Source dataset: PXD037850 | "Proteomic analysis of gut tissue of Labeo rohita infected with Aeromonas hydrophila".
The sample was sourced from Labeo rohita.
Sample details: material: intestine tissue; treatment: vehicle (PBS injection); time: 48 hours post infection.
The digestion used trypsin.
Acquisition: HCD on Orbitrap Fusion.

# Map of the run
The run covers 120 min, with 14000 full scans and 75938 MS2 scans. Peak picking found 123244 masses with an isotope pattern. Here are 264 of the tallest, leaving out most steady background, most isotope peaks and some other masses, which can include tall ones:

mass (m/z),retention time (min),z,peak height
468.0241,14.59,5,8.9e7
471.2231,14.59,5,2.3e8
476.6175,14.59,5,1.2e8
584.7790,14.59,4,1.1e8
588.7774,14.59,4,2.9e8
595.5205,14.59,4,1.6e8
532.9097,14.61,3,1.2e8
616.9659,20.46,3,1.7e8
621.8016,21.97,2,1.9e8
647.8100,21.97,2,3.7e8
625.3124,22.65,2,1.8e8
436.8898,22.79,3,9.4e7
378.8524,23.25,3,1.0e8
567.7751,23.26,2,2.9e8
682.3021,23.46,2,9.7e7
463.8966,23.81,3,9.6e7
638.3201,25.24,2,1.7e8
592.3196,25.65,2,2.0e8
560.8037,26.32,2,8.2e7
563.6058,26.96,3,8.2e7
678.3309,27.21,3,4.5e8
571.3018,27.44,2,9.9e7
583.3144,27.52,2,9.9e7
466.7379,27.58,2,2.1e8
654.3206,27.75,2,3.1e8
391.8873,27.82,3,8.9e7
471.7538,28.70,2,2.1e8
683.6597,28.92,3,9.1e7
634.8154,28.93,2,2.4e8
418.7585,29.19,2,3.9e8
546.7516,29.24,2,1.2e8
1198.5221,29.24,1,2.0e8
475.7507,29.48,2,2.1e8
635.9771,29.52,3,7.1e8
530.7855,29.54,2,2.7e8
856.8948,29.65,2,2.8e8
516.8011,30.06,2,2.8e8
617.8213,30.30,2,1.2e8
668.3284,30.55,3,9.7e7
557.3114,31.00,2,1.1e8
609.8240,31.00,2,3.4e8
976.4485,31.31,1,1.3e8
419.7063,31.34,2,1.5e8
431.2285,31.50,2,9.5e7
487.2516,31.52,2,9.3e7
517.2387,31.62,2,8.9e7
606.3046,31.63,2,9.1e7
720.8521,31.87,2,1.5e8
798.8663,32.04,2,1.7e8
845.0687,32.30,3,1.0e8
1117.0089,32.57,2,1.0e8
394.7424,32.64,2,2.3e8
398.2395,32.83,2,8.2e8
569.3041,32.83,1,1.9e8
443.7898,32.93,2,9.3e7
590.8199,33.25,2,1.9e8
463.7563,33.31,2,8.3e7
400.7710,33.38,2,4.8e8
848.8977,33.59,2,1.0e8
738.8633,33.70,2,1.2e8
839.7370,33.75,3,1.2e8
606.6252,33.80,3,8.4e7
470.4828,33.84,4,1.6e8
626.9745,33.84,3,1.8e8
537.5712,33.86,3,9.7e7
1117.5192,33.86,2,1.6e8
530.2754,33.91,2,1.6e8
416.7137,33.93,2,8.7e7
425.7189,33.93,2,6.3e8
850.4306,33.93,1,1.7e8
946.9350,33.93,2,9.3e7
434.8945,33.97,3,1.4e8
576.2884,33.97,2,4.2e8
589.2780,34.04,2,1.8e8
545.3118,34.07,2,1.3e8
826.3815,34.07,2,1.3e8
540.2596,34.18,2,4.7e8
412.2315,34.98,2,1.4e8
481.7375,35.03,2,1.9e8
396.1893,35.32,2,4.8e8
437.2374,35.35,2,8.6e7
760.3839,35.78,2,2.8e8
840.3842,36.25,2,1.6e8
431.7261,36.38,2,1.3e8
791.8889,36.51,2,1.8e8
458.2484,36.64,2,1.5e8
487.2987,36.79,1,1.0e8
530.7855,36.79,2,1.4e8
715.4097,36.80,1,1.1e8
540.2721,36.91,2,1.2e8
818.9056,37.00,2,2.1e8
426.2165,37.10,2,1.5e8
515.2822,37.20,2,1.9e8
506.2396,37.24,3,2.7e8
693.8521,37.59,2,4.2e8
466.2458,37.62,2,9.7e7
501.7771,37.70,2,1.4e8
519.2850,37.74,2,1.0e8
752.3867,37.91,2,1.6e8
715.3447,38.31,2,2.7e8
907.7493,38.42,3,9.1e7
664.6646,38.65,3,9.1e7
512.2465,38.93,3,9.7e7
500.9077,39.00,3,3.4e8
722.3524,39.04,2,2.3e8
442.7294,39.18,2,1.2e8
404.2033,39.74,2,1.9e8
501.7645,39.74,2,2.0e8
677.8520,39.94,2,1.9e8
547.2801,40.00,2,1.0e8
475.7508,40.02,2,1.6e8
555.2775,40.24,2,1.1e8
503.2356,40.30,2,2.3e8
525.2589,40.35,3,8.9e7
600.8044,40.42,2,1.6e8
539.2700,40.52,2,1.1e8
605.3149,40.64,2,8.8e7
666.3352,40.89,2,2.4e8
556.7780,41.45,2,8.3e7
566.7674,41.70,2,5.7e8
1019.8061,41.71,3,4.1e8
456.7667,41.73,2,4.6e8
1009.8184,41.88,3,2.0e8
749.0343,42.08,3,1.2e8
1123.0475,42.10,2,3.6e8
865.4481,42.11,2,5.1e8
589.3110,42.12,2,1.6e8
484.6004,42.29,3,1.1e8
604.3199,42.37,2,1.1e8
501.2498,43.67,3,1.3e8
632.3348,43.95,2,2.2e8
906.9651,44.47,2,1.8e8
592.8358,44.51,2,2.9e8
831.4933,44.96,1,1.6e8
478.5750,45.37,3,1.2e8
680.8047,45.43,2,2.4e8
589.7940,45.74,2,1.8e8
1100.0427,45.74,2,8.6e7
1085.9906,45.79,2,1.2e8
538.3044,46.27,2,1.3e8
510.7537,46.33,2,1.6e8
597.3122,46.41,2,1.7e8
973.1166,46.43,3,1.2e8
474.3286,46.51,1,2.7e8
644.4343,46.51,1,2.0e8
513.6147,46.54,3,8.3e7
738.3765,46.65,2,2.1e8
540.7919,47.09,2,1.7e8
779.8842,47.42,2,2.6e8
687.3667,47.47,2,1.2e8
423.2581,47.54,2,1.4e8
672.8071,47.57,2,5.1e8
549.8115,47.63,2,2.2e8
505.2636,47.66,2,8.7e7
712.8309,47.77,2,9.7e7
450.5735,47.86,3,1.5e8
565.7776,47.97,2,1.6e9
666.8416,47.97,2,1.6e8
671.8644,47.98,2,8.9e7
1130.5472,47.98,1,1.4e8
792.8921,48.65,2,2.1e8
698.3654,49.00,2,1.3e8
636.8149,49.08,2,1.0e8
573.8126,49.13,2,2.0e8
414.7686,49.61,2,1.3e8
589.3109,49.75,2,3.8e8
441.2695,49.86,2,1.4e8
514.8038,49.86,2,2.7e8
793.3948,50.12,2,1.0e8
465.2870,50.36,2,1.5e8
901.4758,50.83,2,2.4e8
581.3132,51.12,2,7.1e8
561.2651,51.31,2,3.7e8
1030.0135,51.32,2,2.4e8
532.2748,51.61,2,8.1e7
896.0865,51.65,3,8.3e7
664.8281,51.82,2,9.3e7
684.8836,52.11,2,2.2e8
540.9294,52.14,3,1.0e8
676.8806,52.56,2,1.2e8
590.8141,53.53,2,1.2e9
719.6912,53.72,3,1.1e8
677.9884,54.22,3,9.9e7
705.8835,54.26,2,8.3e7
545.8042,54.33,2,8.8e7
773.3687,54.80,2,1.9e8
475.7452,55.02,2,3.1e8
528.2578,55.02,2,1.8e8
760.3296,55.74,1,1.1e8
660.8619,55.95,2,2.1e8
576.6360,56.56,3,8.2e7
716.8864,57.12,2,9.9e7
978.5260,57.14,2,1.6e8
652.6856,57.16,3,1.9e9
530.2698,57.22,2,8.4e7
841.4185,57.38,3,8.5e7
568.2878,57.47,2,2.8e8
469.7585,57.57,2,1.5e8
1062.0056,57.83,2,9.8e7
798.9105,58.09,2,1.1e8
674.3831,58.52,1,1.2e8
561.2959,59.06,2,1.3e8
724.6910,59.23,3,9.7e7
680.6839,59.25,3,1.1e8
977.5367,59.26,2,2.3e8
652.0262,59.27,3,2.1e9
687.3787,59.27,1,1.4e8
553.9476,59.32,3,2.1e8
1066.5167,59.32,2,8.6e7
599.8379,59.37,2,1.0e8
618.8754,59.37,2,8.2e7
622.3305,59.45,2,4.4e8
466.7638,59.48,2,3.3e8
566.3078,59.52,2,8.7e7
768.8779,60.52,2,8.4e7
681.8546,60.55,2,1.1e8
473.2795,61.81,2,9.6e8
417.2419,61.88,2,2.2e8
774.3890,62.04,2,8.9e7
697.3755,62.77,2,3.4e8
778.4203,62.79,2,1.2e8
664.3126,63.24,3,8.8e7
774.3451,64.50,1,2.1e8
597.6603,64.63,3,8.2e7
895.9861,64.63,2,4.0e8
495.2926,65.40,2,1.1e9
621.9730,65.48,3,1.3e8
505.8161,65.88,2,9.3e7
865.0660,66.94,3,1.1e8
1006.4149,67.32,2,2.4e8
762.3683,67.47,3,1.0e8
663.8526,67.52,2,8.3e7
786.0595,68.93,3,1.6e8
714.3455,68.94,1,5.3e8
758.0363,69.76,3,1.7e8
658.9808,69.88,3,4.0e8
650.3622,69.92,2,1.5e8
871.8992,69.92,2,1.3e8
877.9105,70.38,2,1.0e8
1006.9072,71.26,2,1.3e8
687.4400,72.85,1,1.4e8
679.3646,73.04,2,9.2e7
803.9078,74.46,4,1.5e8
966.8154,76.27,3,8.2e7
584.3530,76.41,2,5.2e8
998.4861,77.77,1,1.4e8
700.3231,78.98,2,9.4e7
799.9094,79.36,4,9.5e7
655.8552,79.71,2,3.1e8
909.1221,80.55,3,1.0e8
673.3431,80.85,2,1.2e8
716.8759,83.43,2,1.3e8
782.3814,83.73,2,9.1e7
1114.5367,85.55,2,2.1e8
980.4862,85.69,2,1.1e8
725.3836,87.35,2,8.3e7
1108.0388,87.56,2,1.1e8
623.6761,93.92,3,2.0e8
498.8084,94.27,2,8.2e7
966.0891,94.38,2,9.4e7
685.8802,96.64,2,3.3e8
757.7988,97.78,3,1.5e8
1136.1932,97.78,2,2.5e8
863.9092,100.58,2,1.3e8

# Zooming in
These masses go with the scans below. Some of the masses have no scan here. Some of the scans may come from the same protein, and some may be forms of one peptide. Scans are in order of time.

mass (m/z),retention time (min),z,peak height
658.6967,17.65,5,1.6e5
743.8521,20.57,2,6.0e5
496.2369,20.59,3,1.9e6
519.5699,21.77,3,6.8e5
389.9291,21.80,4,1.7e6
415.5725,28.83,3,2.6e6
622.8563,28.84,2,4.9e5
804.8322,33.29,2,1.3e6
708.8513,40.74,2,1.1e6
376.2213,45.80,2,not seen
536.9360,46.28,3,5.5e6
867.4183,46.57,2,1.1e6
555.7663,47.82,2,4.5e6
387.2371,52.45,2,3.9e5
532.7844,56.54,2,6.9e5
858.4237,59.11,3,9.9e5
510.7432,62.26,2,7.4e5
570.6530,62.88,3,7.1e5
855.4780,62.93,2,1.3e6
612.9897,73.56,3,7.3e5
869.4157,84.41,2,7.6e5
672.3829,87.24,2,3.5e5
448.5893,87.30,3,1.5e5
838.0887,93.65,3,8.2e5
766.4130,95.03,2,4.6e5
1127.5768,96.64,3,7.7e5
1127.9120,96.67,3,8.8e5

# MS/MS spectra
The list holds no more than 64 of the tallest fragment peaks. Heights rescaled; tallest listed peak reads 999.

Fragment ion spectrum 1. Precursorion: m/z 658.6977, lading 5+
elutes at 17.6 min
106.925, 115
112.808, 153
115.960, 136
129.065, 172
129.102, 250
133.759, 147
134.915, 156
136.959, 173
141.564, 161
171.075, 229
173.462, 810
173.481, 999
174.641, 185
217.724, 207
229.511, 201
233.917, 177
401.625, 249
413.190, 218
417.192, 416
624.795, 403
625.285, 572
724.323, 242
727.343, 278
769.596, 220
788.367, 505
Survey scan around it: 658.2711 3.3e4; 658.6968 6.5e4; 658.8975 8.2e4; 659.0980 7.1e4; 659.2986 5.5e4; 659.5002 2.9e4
Annotated peaks: none
ID: no confident match

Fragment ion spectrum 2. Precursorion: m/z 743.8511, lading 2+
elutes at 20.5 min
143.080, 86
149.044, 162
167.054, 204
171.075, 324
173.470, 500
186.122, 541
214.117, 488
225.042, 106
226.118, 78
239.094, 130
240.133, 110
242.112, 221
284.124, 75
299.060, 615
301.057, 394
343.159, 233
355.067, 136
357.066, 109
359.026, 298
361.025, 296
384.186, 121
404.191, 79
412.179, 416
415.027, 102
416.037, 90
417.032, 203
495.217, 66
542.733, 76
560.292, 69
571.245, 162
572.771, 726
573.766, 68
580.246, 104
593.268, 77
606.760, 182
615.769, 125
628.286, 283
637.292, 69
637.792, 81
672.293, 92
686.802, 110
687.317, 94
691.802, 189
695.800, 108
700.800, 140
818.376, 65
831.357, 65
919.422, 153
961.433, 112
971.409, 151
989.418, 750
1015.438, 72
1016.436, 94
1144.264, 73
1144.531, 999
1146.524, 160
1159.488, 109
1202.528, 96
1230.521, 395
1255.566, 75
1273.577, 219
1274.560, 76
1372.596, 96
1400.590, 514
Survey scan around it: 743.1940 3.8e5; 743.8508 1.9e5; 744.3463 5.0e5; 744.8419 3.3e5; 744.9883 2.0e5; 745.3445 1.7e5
Annotated peaks: a2 186.122, b2 214.117, b3 343.159, y3 404.191, y4 560.292, y9²⁺ 572.771, y10-H2O²⁺ 628.286, y10²⁺ 637.292, y10²⁺ iso1 637.792, y6 818.376, y7 919.422, y9 1144.531, y10-H2O 1255.566, y10 1273.577
ID: NVEPQTEERPC[Carbamidomethyl]K, firm

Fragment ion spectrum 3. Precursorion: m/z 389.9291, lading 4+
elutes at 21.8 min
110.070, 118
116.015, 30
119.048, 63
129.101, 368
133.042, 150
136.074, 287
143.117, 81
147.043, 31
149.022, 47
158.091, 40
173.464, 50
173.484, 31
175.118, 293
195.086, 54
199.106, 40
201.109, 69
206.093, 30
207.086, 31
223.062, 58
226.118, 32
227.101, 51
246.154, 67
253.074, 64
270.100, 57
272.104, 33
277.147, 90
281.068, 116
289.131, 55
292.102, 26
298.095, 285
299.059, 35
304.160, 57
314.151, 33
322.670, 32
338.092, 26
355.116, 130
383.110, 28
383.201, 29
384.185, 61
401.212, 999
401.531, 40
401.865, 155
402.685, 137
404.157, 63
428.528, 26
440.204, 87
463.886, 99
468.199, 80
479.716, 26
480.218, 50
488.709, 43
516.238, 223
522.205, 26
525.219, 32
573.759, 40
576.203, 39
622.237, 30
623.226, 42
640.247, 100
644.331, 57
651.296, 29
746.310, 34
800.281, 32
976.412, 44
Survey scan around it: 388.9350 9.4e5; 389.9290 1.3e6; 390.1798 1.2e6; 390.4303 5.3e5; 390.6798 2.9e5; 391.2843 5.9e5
Annotated peaks: immonium H 110.070, immonium C(cam) 133.042, y1-NH3 158.091, y1 175.118, internal-HG 195.086, internal-PE-CO 199.106, y3²⁺ 201.109, b3²⁺ 206.093, internal-PE 227.101, internal-C[Carbamidomethyl]H-CO 270.100, internal-C[Carbamidomethyl]K 289.131, internal-C[Carbamidomethyl]H 298.095, y2 304.160, y5²⁺ 322.670, internal-C[Carbamidomethyl]HG 355.116, y3-H2O 383.201, y3-NH3 384.185, y3 401.212, y6²⁺ 402.685, internal-DC[Carbamidomethyl]K 404.157, y11³⁺ 428.528, a4 440.204, b4 468.199, y8²⁺ 488.709, y4 516.238, y10²⁺ 573.759, y5 644.331, y8 976.412
ID: IC[Carbamidomethyl]HGIGDC[Carbamidomethyl]KDPER, firm

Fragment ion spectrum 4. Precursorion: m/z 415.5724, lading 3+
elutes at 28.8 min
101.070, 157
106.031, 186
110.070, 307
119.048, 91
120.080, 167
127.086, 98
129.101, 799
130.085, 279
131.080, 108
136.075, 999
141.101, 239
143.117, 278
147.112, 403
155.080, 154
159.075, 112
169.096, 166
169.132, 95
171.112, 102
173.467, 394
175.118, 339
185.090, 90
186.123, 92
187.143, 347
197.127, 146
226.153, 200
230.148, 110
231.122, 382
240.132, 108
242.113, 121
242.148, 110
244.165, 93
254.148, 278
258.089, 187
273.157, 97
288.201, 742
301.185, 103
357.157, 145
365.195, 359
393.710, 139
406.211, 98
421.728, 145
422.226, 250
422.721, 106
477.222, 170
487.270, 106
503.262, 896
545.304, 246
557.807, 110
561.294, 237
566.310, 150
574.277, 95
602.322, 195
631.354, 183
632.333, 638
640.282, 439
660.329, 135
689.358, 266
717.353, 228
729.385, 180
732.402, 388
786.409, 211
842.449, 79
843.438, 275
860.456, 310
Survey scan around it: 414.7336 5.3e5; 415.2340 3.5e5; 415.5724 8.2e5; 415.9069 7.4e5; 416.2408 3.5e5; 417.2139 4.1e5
Annotated peaks: immonium Q 101.070, y1-H2O 129.101, y1-NH3 130.085, a2 143.117, y1 147.112, b2 171.112, a3 244.165, b3-H2O 254.148, internal-PC[Carbamidomethyl]V 357.157, y3 406.211, y7-H2O²⁺ 421.728, y7-NH3²⁺ 422.226, y8²⁺ 487.270, y4 503.262, y10²⁺ 566.310, y5 631.354, y6 732.402, y7-H2O 842.449, y7-NH3 843.438, y7 860.456
ID: LGTIQTKPC[Carbamidomethyl]VK, firm

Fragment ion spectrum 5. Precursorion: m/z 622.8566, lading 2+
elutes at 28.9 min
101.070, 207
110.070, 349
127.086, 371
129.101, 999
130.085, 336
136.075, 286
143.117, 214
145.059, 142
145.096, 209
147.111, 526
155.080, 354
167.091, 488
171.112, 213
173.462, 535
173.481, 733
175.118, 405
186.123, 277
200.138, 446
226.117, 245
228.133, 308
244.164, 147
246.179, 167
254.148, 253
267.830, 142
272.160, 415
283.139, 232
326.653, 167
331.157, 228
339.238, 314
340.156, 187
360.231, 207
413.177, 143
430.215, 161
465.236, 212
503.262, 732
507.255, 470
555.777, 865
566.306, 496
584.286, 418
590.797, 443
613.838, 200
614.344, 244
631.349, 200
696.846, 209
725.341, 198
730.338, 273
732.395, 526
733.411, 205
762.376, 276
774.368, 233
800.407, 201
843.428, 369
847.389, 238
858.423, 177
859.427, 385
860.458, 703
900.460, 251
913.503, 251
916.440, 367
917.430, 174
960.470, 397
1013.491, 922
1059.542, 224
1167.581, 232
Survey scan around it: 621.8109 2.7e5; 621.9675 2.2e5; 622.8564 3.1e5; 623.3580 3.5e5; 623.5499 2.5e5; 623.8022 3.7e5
Same neutral mass as scan 4, in a different charge state and at about the same time. Recurring here: that scan's b2, y1, y4, y5, y6, y7 and y10²⁺.
Annotated peaks: immonium Q 101.070, y1-H2O 129.101, y1-NH3 130.085, a2 143.117, y1 147.111, b2 171.112, a3 244.164, y2 246.179, b3-H2O 254.148, b3 272.160, y4 503.262, y10²⁺ 566.306, p-H2O²⁺ 613.838, b6 614.344, y5 631.349, y6 732.395, y7-NH3 843.428, y7 860.458
ID: LGTIQTKPC[Carbamidomethyl]VK, firm

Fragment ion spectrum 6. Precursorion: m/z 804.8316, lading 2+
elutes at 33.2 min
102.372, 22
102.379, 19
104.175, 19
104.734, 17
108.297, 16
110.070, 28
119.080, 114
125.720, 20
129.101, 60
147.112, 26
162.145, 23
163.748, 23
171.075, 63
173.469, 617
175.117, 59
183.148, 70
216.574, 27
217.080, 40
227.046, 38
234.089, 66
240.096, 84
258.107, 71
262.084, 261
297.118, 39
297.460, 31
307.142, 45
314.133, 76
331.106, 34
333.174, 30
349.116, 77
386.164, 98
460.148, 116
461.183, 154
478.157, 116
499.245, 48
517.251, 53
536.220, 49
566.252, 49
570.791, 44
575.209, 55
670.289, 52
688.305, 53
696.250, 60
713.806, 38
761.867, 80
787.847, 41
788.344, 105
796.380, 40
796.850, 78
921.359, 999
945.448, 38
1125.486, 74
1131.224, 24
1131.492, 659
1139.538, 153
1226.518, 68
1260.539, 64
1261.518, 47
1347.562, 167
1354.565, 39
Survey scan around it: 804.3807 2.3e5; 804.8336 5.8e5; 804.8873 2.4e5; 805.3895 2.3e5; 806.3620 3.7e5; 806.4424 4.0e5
Annotated peaks: y1 175.117, internal-SE 217.080, a2 234.089, b2 262.084, internal-SEP 314.133, b3-H2O 331.106, b3 349.116, b4-H2O 460.148, y8²⁺ 461.183, b4 478.157, y5 536.220, y10²⁺ 566.252, b5 575.209, b6-H2O 670.289, y6 696.250, y8 921.359, y10 1131.492, y11 1260.539, y12 1347.562
ID: TC[Carbamidomethyl]SEPIPQC[Carbamidomethyl]GGSC[Carbamidomethyl]R, firm

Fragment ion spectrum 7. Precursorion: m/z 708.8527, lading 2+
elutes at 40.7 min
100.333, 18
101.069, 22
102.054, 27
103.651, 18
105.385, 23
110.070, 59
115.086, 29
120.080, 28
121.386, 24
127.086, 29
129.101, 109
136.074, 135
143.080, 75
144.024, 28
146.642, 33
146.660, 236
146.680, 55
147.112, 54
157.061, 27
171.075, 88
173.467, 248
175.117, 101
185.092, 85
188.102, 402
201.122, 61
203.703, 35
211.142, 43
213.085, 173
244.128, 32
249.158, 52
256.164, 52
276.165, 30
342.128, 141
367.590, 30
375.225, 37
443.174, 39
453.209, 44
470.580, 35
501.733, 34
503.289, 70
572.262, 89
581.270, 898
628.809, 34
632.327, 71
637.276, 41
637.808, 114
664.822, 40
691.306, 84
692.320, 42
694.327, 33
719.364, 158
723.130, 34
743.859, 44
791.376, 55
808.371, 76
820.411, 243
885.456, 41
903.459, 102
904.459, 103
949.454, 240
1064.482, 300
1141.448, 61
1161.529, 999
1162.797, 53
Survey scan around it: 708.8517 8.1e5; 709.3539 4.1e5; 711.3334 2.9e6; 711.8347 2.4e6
Annotated peaks: immonium Q 101.069, immonium E 102.054, a2 115.086, b2 143.080, y1 175.117, internal-PD-CO 185.092, internal-VT 201.122, internal-IP 211.142, internal-PD 213.085, b3 256.164, y2 276.165, internal-PDE 342.128, internal-PDET 443.174, y4 503.289, y10-H2O²⁺ 572.262, y10²⁺ 581.270, y11-H2O²⁺ 628.809, y5 632.327, y11²⁺ 637.808, y12-NH3²⁺ 664.822, y6 719.364, y7 820.411, y8 949.454, y9 1064.482, y10 1161.529
ID: AAIPDETSEQVTR, firm

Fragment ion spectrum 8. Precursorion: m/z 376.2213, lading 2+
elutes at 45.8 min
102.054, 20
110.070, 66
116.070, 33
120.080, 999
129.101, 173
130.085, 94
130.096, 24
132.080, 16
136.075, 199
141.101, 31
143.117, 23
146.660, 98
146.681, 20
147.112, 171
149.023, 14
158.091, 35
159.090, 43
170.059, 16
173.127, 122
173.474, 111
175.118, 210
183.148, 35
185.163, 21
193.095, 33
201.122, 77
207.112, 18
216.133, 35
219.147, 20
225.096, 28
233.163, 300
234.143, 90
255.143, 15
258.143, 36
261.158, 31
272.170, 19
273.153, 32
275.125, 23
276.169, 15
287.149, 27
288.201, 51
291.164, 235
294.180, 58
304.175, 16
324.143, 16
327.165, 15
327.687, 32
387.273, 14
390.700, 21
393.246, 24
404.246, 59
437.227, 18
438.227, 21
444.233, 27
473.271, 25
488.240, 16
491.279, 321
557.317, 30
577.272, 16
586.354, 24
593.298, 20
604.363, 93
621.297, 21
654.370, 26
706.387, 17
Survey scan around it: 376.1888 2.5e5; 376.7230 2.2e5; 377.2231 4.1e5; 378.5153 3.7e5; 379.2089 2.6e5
Annotated peaks: immonium F 120.080, y1-H2O 129.101, y1-NH3 130.085, y1 147.112, internal-LS-CO 173.127, internal-LS 201.122, y2-H2O 216.133, a2 233.163, y2 234.143, internal-SLG 258.143, b2 261.158, y3-H2O 273.153, y3 291.164, y4 404.246, y5-H2O 473.271, y5 491.279, y6-H2O 586.354, y6 604.363
ID: FLSLGSK, firm

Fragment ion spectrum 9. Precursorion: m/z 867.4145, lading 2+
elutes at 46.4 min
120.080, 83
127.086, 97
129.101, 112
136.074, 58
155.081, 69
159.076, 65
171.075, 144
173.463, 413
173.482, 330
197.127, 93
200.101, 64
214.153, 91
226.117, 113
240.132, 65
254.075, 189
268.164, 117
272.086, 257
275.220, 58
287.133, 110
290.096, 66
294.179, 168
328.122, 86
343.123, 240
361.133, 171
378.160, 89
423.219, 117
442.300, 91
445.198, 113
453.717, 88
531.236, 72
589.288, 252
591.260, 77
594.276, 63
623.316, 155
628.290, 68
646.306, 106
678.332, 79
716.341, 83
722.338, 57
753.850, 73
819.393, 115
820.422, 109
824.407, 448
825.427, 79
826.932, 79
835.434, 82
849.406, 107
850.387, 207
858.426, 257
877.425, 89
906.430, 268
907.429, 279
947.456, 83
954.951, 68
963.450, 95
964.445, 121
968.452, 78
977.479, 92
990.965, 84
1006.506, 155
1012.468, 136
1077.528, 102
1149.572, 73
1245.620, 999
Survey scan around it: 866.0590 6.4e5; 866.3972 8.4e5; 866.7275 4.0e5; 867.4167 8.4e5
Annotated peaks: y1-H2O 129.101, internal-PAA 240.132, b3-H2O 272.086, internal-SAQ 287.133, b3 290.096, b4-H2O 343.123, b4 361.133, y13²⁺ 623.316, y14-H2O²⁺ 678.332, y10 1006.506, y11 1077.528, y13 1245.620
ID: DSSAQPAAADTTAAITDK, good

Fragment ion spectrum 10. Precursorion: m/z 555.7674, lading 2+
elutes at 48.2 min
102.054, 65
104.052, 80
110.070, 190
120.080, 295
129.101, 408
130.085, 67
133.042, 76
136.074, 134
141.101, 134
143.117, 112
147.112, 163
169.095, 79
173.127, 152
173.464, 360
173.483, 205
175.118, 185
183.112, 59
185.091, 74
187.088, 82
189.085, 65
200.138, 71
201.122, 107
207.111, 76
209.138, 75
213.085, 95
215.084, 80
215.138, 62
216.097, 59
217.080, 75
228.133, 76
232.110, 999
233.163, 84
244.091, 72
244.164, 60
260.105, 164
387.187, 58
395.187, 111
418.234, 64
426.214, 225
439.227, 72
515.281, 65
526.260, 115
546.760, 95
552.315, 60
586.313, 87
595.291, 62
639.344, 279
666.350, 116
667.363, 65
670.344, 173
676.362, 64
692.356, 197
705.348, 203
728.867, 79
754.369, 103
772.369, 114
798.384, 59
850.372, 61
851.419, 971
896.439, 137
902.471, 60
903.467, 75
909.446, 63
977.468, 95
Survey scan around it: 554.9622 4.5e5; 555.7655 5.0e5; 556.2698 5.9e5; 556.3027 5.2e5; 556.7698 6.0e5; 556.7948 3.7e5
Annotated peaks: a1 133.042, immonium Y 136.074, y1 175.118, a2 232.110, b2 260.105, y7²⁺ 426.214, y3 439.227, y4 526.260, p-H2O²⁺ 546.760, y5 639.344, y6 754.369, y7 851.419
ID: C[Carbamidomethyl]VPDISTYR, firm

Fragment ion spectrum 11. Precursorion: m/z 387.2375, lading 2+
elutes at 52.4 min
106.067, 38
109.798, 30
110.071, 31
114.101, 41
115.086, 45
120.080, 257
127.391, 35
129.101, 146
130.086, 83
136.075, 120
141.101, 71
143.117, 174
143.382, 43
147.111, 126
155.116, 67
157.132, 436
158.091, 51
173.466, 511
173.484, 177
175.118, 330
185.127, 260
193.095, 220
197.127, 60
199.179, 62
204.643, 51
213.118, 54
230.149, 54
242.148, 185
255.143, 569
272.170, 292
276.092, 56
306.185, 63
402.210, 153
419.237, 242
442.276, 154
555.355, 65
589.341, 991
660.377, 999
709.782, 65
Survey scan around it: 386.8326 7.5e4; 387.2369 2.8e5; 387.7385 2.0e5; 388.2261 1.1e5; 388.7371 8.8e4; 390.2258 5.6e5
Annotated peaks: immonium F 120.080, a2 157.132, y1-NH3 158.091, y1 175.118, b2 185.127, b3 242.148, y2-NH3 255.143, y2 272.170, y3-NH3 402.210, y3 419.237, y5 589.341, y6 660.377
ID: IAGIFPR, firm

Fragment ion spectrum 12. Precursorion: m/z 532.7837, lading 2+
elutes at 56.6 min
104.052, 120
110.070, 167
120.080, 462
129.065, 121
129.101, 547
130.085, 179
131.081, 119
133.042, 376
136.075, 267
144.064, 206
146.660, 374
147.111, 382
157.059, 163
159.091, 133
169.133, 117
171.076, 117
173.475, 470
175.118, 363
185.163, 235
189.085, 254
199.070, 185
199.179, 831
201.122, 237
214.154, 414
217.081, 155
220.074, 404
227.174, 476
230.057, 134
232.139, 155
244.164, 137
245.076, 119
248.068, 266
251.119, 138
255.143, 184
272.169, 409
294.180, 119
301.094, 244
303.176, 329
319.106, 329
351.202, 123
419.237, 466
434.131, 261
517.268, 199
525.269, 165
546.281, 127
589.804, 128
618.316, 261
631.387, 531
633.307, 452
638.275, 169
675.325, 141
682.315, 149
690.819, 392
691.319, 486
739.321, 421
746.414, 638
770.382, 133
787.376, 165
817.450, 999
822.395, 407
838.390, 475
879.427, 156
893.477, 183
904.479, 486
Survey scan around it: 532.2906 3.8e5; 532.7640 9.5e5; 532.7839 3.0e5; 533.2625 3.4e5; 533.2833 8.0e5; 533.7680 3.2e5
Annotated peaks: immonium F 120.080, y1-H2O 129.101, y1-NH3 130.085, y1 147.111, a2 199.179, b2 227.174, y3 351.202, y6 638.275, y7 739.321, y8 838.390
ID: LLVTGDDFGK, firm

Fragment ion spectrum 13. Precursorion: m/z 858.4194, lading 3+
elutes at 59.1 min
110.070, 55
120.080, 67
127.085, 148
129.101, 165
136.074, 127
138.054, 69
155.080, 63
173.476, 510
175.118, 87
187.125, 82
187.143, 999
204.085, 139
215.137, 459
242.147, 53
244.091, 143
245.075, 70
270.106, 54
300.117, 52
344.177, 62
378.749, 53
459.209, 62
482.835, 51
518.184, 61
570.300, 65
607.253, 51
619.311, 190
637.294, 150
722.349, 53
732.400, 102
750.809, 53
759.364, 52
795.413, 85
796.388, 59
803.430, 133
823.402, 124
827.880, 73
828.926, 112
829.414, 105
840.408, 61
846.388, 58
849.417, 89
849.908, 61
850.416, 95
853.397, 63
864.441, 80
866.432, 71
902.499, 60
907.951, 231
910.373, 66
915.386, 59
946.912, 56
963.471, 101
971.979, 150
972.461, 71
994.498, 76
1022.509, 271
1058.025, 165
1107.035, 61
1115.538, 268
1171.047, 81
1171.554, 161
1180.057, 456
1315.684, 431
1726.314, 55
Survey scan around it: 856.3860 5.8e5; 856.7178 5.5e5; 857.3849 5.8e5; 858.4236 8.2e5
Annotated peaks: immonium H 110.070, immonium F 120.080, y1 175.118, a2 187.143, b2 215.137, internal-AIG 242.147, internal-ED 245.075, b3 344.177, b4 459.209, y6 619.311, y7 732.400, y8 803.430, y17²⁺ 828.926, b8 846.388, y18²⁺ 864.441, y9 902.499, y19²⁺ 907.951, y20-NH3²⁺ 963.471, y20²⁺ 971.979, y21²⁺ 1022.509, y22²⁺ 1058.025, y23-NH3²⁺ 1107.035, y23²⁺ 1115.538, y24-H2O²⁺ 1171.047, b24²⁺ 1171.554, y24²⁺ 1180.057, y14 1315.684
ID: TLEDATQSAGFHPSGATVAIGTQTGR, good

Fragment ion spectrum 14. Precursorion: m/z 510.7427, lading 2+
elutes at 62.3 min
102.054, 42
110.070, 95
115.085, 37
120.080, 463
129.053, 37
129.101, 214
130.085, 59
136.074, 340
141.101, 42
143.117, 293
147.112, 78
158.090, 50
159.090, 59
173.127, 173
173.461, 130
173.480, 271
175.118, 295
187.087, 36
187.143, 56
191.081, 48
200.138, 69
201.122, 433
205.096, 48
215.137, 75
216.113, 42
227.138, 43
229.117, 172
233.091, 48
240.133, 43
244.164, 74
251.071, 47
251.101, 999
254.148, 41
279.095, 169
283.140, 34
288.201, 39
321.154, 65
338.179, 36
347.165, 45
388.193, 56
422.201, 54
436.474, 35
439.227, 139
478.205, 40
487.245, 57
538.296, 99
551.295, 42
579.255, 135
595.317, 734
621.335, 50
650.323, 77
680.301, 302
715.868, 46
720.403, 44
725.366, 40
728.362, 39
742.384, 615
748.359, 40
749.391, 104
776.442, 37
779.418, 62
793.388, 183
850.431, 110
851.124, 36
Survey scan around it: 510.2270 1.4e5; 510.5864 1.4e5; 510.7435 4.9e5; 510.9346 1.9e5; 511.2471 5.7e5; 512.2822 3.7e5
Annotated peaks: immonium F 120.080, immonium Y 136.074, y1-NH3 158.090, internal-VT-CO 173.127, y1 175.118, internal-VT 201.122, internal-FG 205.096, a2 251.101, b2 279.095, y2-NH3 321.154, y2 338.179, y3-NH3 422.201, y3 439.227, y4 538.296, y5 595.317, y6 742.384
ID: DYFGVTYR, firm

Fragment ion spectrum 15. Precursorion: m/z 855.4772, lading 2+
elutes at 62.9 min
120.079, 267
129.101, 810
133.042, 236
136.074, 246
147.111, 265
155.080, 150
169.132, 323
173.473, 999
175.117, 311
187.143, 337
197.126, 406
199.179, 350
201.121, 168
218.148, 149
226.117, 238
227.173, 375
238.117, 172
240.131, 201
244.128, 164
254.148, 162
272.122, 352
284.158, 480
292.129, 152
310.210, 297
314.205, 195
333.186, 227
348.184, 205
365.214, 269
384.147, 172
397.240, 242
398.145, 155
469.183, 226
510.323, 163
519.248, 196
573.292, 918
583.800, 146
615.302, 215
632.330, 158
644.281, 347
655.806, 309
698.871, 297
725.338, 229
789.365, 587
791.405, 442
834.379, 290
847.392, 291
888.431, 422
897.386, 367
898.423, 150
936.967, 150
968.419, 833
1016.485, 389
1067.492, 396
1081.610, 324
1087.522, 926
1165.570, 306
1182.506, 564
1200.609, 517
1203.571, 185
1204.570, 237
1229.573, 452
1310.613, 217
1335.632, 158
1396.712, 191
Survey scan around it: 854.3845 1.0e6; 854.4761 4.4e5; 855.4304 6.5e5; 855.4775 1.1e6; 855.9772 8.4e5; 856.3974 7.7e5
Annotated peaks: y1-H2O 129.101, y1 147.111, a2 199.179, b2 227.173, y2-NH3 244.128, internal-SPV 284.158, internal-PVI 310.210, b3 314.205, y3 348.184, internal-LSPV 397.240, b5 510.323, y5 573.292, y13²⁺ 698.871, y7 789.365, y8 888.431, y9 1016.485, y10 1087.522, y11 1200.609
ID: LLSPVIAQVSEPQSNK, firm

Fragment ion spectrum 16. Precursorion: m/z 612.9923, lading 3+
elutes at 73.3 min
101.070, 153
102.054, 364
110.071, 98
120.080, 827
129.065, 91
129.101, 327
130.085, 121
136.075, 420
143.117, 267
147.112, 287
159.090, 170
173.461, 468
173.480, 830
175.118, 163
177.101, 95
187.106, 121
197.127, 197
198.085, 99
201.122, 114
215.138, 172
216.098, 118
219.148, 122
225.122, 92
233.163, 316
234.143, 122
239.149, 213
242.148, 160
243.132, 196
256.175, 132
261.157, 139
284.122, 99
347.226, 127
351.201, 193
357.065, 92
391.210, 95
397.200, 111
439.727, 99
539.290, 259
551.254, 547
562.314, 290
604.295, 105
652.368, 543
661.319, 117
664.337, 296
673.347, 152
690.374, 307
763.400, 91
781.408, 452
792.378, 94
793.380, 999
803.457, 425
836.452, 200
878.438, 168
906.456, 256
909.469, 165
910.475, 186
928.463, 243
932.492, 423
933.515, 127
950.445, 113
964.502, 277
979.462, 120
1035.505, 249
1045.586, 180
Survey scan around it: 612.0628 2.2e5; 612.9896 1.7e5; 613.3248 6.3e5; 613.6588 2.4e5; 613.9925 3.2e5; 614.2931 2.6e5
Annotated peaks: immonium Q 101.070, immonium E 102.054, b2-NH3²⁺ 120.080, y1-H2O 129.101, y1-NH3 130.085, y1 147.112, b2-NH3 239.149, b2 256.175, internal-PGE 284.122, y3 351.201, b7²⁺ 391.210, b5 539.290, b6 652.368, b7-H2O 763.400, b7 781.408, b8 909.469, y8-H2O 910.475, y8 928.463
ID: VRPGELEQFESTIGFK, good

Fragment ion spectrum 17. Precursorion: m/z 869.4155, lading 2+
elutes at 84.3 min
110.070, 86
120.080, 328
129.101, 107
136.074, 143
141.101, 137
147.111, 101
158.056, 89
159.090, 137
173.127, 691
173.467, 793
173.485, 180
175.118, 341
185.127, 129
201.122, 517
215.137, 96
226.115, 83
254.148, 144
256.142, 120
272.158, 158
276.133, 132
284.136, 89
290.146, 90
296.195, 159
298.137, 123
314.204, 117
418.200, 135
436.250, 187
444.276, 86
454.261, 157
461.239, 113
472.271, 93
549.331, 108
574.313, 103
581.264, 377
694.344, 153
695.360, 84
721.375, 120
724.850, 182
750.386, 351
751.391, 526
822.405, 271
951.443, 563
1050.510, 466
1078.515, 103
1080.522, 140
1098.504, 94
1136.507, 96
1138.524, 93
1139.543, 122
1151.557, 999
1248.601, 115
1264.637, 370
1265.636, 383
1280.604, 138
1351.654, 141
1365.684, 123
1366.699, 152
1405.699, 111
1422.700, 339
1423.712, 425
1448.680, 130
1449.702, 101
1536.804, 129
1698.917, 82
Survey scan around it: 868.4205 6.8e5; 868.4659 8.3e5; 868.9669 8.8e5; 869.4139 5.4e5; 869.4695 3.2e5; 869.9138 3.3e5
Annotated peaks: immonium F 120.080, y1-H2O 129.101, y1 147.111, y2-NH3 201.122, internal-PAE 298.137, y4 461.239, y5 574.313, y6 721.375, y13²⁺ 724.850, y9 1080.522, y10 1151.557, y11 1280.604, y12 1351.654, y13 1448.680
ID: GMTPAEADMLFLENAK, firm
Likely also present: SILGTLTVEQIYQDR, charge 2, m/z 868.47; its peaks: y1 175.118, b3 314.204, y3 418.200, b5 472.271, y4 581.264, y5 694.344, y6 822.405, y7 951.443, y8 1050.510, y10 1264.637, y11 1365.684, y12 1422.700

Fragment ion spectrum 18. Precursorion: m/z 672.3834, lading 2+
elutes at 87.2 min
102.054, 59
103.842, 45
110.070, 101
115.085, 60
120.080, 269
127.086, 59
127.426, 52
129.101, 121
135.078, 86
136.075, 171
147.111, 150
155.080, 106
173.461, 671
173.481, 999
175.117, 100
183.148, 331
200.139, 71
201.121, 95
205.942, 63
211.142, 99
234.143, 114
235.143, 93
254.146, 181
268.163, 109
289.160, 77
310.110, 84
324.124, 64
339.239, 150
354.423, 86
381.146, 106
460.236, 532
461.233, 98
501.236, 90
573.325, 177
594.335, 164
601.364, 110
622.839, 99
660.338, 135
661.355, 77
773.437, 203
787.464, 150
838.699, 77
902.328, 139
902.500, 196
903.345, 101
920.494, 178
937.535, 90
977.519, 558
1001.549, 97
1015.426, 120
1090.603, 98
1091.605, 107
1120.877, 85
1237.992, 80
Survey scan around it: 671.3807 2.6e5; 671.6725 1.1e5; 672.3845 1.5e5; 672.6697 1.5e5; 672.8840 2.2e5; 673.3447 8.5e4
Annotated peaks: immonium E 102.054, immonium F 120.080, a2 129.101, y1 147.111, y2 234.143, b3 254.146, internal-GPL 268.163, y4 460.236, y5 573.325, y11²⁺ 594.335, y12²⁺ 622.839, y6 660.338, y7 773.437, y8-H2O 902.500, y8 920.494, y9 977.519, y10 1090.603, y10 iso1 1091.605
ID: VGPLGFLSLPESK, firm

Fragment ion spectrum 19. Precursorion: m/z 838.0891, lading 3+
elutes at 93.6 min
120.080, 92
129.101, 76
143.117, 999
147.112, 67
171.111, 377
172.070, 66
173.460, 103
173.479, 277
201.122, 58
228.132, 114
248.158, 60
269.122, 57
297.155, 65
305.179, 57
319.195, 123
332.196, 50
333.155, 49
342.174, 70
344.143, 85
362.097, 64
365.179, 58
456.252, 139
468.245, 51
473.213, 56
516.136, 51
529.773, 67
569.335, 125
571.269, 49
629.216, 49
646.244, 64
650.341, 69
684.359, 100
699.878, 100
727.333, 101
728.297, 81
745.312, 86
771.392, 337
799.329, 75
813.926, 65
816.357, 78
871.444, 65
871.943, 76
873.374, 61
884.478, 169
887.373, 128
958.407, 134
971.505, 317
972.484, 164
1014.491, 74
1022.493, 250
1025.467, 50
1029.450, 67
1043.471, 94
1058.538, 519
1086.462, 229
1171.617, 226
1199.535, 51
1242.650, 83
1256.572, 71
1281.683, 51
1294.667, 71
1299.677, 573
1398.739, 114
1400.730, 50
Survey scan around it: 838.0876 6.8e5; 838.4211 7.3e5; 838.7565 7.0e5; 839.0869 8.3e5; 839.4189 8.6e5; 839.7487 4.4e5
Annotated peaks: none
ID: unassigned
Several fragments fit a peptide of similar m/z: LAFVDVATGSLGQGLGAAC[Carbamidomethyl]GMAYTGK, charge 3, m/z 839.08; its peaks: y1 147.112, y3 305.179, b3 332.196, y4 468.245, y8 887.373, y9 958.407, y10 1029.450, y13 1256.572

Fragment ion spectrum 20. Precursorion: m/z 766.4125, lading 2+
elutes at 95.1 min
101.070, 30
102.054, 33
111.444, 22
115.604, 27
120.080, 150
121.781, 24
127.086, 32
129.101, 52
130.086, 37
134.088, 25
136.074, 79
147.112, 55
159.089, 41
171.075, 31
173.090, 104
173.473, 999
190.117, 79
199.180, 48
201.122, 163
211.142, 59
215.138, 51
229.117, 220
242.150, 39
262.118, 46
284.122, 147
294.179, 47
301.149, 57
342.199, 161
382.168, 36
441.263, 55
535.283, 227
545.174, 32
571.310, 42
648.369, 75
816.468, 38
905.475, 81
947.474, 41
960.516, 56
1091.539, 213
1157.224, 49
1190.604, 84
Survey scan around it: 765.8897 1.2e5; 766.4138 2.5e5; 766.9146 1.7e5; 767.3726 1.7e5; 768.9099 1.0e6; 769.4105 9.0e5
Annotated peaks: immonium Q 101.070, immonium E 102.054, immonium F 120.080, y1-H2O 129.101, y1-NH3 130.086, y1 147.112, immonium W 159.089, a2 201.122, internal-LP 211.142, b2 229.117, internal-QL 242.150, y2 294.179, b3 342.199, b4 441.263, y5 535.283, y6 648.369, y8 905.475, y9 1091.539, y10 1190.604
ID: DLIVWEQLPGSFK, firm

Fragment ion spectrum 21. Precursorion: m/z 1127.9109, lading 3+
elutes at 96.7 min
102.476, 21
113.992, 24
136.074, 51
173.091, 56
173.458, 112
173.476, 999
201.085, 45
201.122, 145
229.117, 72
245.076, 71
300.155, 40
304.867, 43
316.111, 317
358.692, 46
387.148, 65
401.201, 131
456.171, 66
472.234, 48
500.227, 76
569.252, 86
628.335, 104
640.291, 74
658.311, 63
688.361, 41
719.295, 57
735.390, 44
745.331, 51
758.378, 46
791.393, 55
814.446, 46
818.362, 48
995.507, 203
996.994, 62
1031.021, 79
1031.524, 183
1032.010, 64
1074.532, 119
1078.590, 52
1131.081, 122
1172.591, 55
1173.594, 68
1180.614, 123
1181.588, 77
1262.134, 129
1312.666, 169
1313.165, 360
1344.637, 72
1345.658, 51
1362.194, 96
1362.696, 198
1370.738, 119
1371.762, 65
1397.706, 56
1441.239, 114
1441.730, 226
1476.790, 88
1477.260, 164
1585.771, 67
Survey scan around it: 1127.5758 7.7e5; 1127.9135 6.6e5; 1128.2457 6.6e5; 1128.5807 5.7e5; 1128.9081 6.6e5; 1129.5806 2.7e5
Annotated peaks: immonium Y 136.074, a2 173.091, b2 201.085, internal-DIA 300.155, b3 316.111, a5 472.234, b5 500.227, b6-H2O 569.252, b7-H2O 640.291, b7 658.311, y7 814.446, y18²⁺ 995.507, y19²⁺ 1031.021, y19²⁺ iso1 1031.524, y20²⁺ 1074.532, y21²⁺ 1131.081, y10 1172.591, y10 iso1 1173.594, y22²⁺ 1180.614, y23²⁺ 1262.134, y24²⁺ 1312.666, y24²⁺ iso1 1313.165, y12 1344.637, b26²⁺ 1362.194, b26²⁺ iso1 1362.696, y26²⁺ 1397.706, y27²⁺ 1441.239, y27²⁺ iso1 1441.730, y28²⁺ 1476.790, y14 1585.771
ID: AEDIASAVTYVLSAPAHVQIGDVQMRPVEQVS at M+1, firm

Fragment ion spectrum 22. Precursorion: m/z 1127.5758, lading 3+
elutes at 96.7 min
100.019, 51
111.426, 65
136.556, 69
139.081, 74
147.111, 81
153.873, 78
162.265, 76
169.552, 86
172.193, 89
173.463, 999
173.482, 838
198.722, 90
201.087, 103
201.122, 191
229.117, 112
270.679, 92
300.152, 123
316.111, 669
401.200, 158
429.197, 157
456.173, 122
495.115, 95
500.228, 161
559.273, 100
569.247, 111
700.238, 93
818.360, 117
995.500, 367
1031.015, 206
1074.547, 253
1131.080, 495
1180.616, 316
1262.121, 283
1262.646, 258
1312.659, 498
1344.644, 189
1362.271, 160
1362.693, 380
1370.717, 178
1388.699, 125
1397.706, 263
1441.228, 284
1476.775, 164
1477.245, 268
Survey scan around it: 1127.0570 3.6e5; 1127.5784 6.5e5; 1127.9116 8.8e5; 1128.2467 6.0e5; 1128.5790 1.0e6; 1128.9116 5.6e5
Annotated peaks: b2 201.087, internal-VT 201.122, internal-DI 229.117, internal-DIA 300.152, b3 316.111, a4 401.200, b4 429.197, b5 500.228, b6-H2O 569.247, y18²⁺ 995.500, y19²⁺ 1031.015, y20²⁺ 1074.547, y21²⁺ 1131.080, y22²⁺ 1180.616, y23²⁺ 1262.121, y24²⁺ 1312.659, y12 1344.644, y26-H2O²⁺ 1388.699, y26²⁺ 1397.706, y27²⁺ 1441.228, y28²⁺ 1476.775
ID: AEDIASAVTYVLSAPAHVQIGDVQMRPVEQVS, good

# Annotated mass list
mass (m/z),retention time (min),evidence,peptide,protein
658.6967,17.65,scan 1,unknown,-
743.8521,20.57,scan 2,NVEPQTEERPC[Carbamidomethyl]K,Properdin (A0ABQ8MFP8)
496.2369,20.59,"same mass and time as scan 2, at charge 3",NVEPQTEERPC[Carbamidomethyl]K,Properdin (A0ABQ8MFP8)
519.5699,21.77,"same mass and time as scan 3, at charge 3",IC[Carbamidomethyl]HGIGDC[Carbamidomethyl]KDPER,Properdin (A0ABQ8MFP8)
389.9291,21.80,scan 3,IC[Carbamidomethyl]HGIGDC[Carbamidomethyl]KDPER,Properdin (A0ABQ8MFP8)
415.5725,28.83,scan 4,LGTIQTKPC[Carbamidomethyl]VK,Properdin (A0ABQ8MFP8)
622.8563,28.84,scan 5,LGTIQTKPC[Carbamidomethyl]VK,Properdin (A0ABQ8MFP8)
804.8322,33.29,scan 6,TC[Carbamidomethyl]SEPIPQC[Carbamidomethyl]GGSC[Carbamidomethyl]R,Properdin (A0ABQ8MFP8)
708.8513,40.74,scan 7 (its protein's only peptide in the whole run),AAIPDETSEQVTR,GA-binding protein alpha chain (A0A498N461) (rests on one peptide)
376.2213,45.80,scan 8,FLSLGSK,Band 4.1-like protein 3 (A0ABQ8N036)
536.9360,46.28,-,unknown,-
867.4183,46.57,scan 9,DSSAQPAAADTTAAITDK,Cleft lip and palate transmembrane 1 (A0ABQ8M0Z4)
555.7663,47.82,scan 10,C[Carbamidomethyl]VPDISTYR,Properdin (A0ABQ8MFP8)
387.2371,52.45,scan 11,IAGIFPR,Cleft lip and palate transmembrane 1 (A0ABQ8M0Z4)
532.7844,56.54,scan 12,LLVTGDDFGK,Echinoderm microtubule-associated-like 1 isoform X2 (A0A498MKI8)
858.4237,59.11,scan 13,TLEDATQSAGFHPSGATVAIGTQTGR,Echinoderm microtubule-associated-like 1 isoform X2 (A0A498MKI8)
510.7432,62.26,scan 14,DYFGVTYR,Band 4.1-like protein 3 (A0ABQ8N036)
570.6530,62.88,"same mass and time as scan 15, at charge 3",LLSPVIAQVSEPQSNK,Nuclear pore complex protein Nup93 (A0A498MB05)
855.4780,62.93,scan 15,LLSPVIAQVSEPQSNK,Nuclear pore complex protein Nup93 (A0A498MB05)
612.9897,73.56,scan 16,VRPGELEQFESTIGFK,Band 4.1-like protein 3 (A0ABQ8N036)
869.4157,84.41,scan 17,GMTPAEADMLFLENAK,Band 4.1-like protein 3 (A0ABQ8N036)
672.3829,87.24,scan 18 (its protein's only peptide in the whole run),VGPLGFLSLPESK,Cholinesterase (A0ABQ8LRS9) (rests on one peptide)
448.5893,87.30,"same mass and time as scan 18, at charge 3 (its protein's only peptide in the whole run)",VGPLGFLSLPESK,Cholinesterase (A0ABQ8LRS9) (rests on one peptide)
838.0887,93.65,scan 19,unknown,-
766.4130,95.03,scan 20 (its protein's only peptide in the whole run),DLIVWEQLPGSFK,F-box/WD repeat-containing protein pof1 (A0ABQ8LXE0) (rests on one peptide)
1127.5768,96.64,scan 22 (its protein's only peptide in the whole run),AEDIASAVTYVLSAPAHVQIGDVQMRPVEQVS,Dehydrogenase/reductase SDR family member 11 (A0A498LZV5) (rests on one peptide)
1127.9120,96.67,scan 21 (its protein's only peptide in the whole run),AEDIASAVTYVLSAPAHVQIGDVQMRPVEQVS at M+1,Dehydrogenase/reductase SDR family member 11 (A0A498LZV5) (rests on one peptide)

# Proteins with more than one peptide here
- Scans 2, 3, 4, 5, 6 and 10: 5 peptides of Properdin (H4Q32_007345, A0ABQ8MFP8). These scans cover residues 94-117, 150-163, 396-404 and 421-432 of its 448 residues.
- Scans 8, 14, 16 and 17: 4 peptides of Band 4.1-like protein 3 (H4Q32_004670, A0ABQ8N036). These scans cover residues 132-139, 259-274, 446-461 and 494-500 of its 2023 residues.
- Scans 9 and 11: 2 peptides of Cleft lip and palate transmembrane 1 (H4Q32_013024, A0ABQ8M0Z4). These scans cover residues 427-433 and 574-591 of its 599 residues.
- Scans 12 and 13: 2 peptides of Echinoderm microtubule-associated-like 1 isoform X2 (ROHU_024802, A0A498MKI8). These scans cover residues 365-390 and 536-545 of its 598 residues.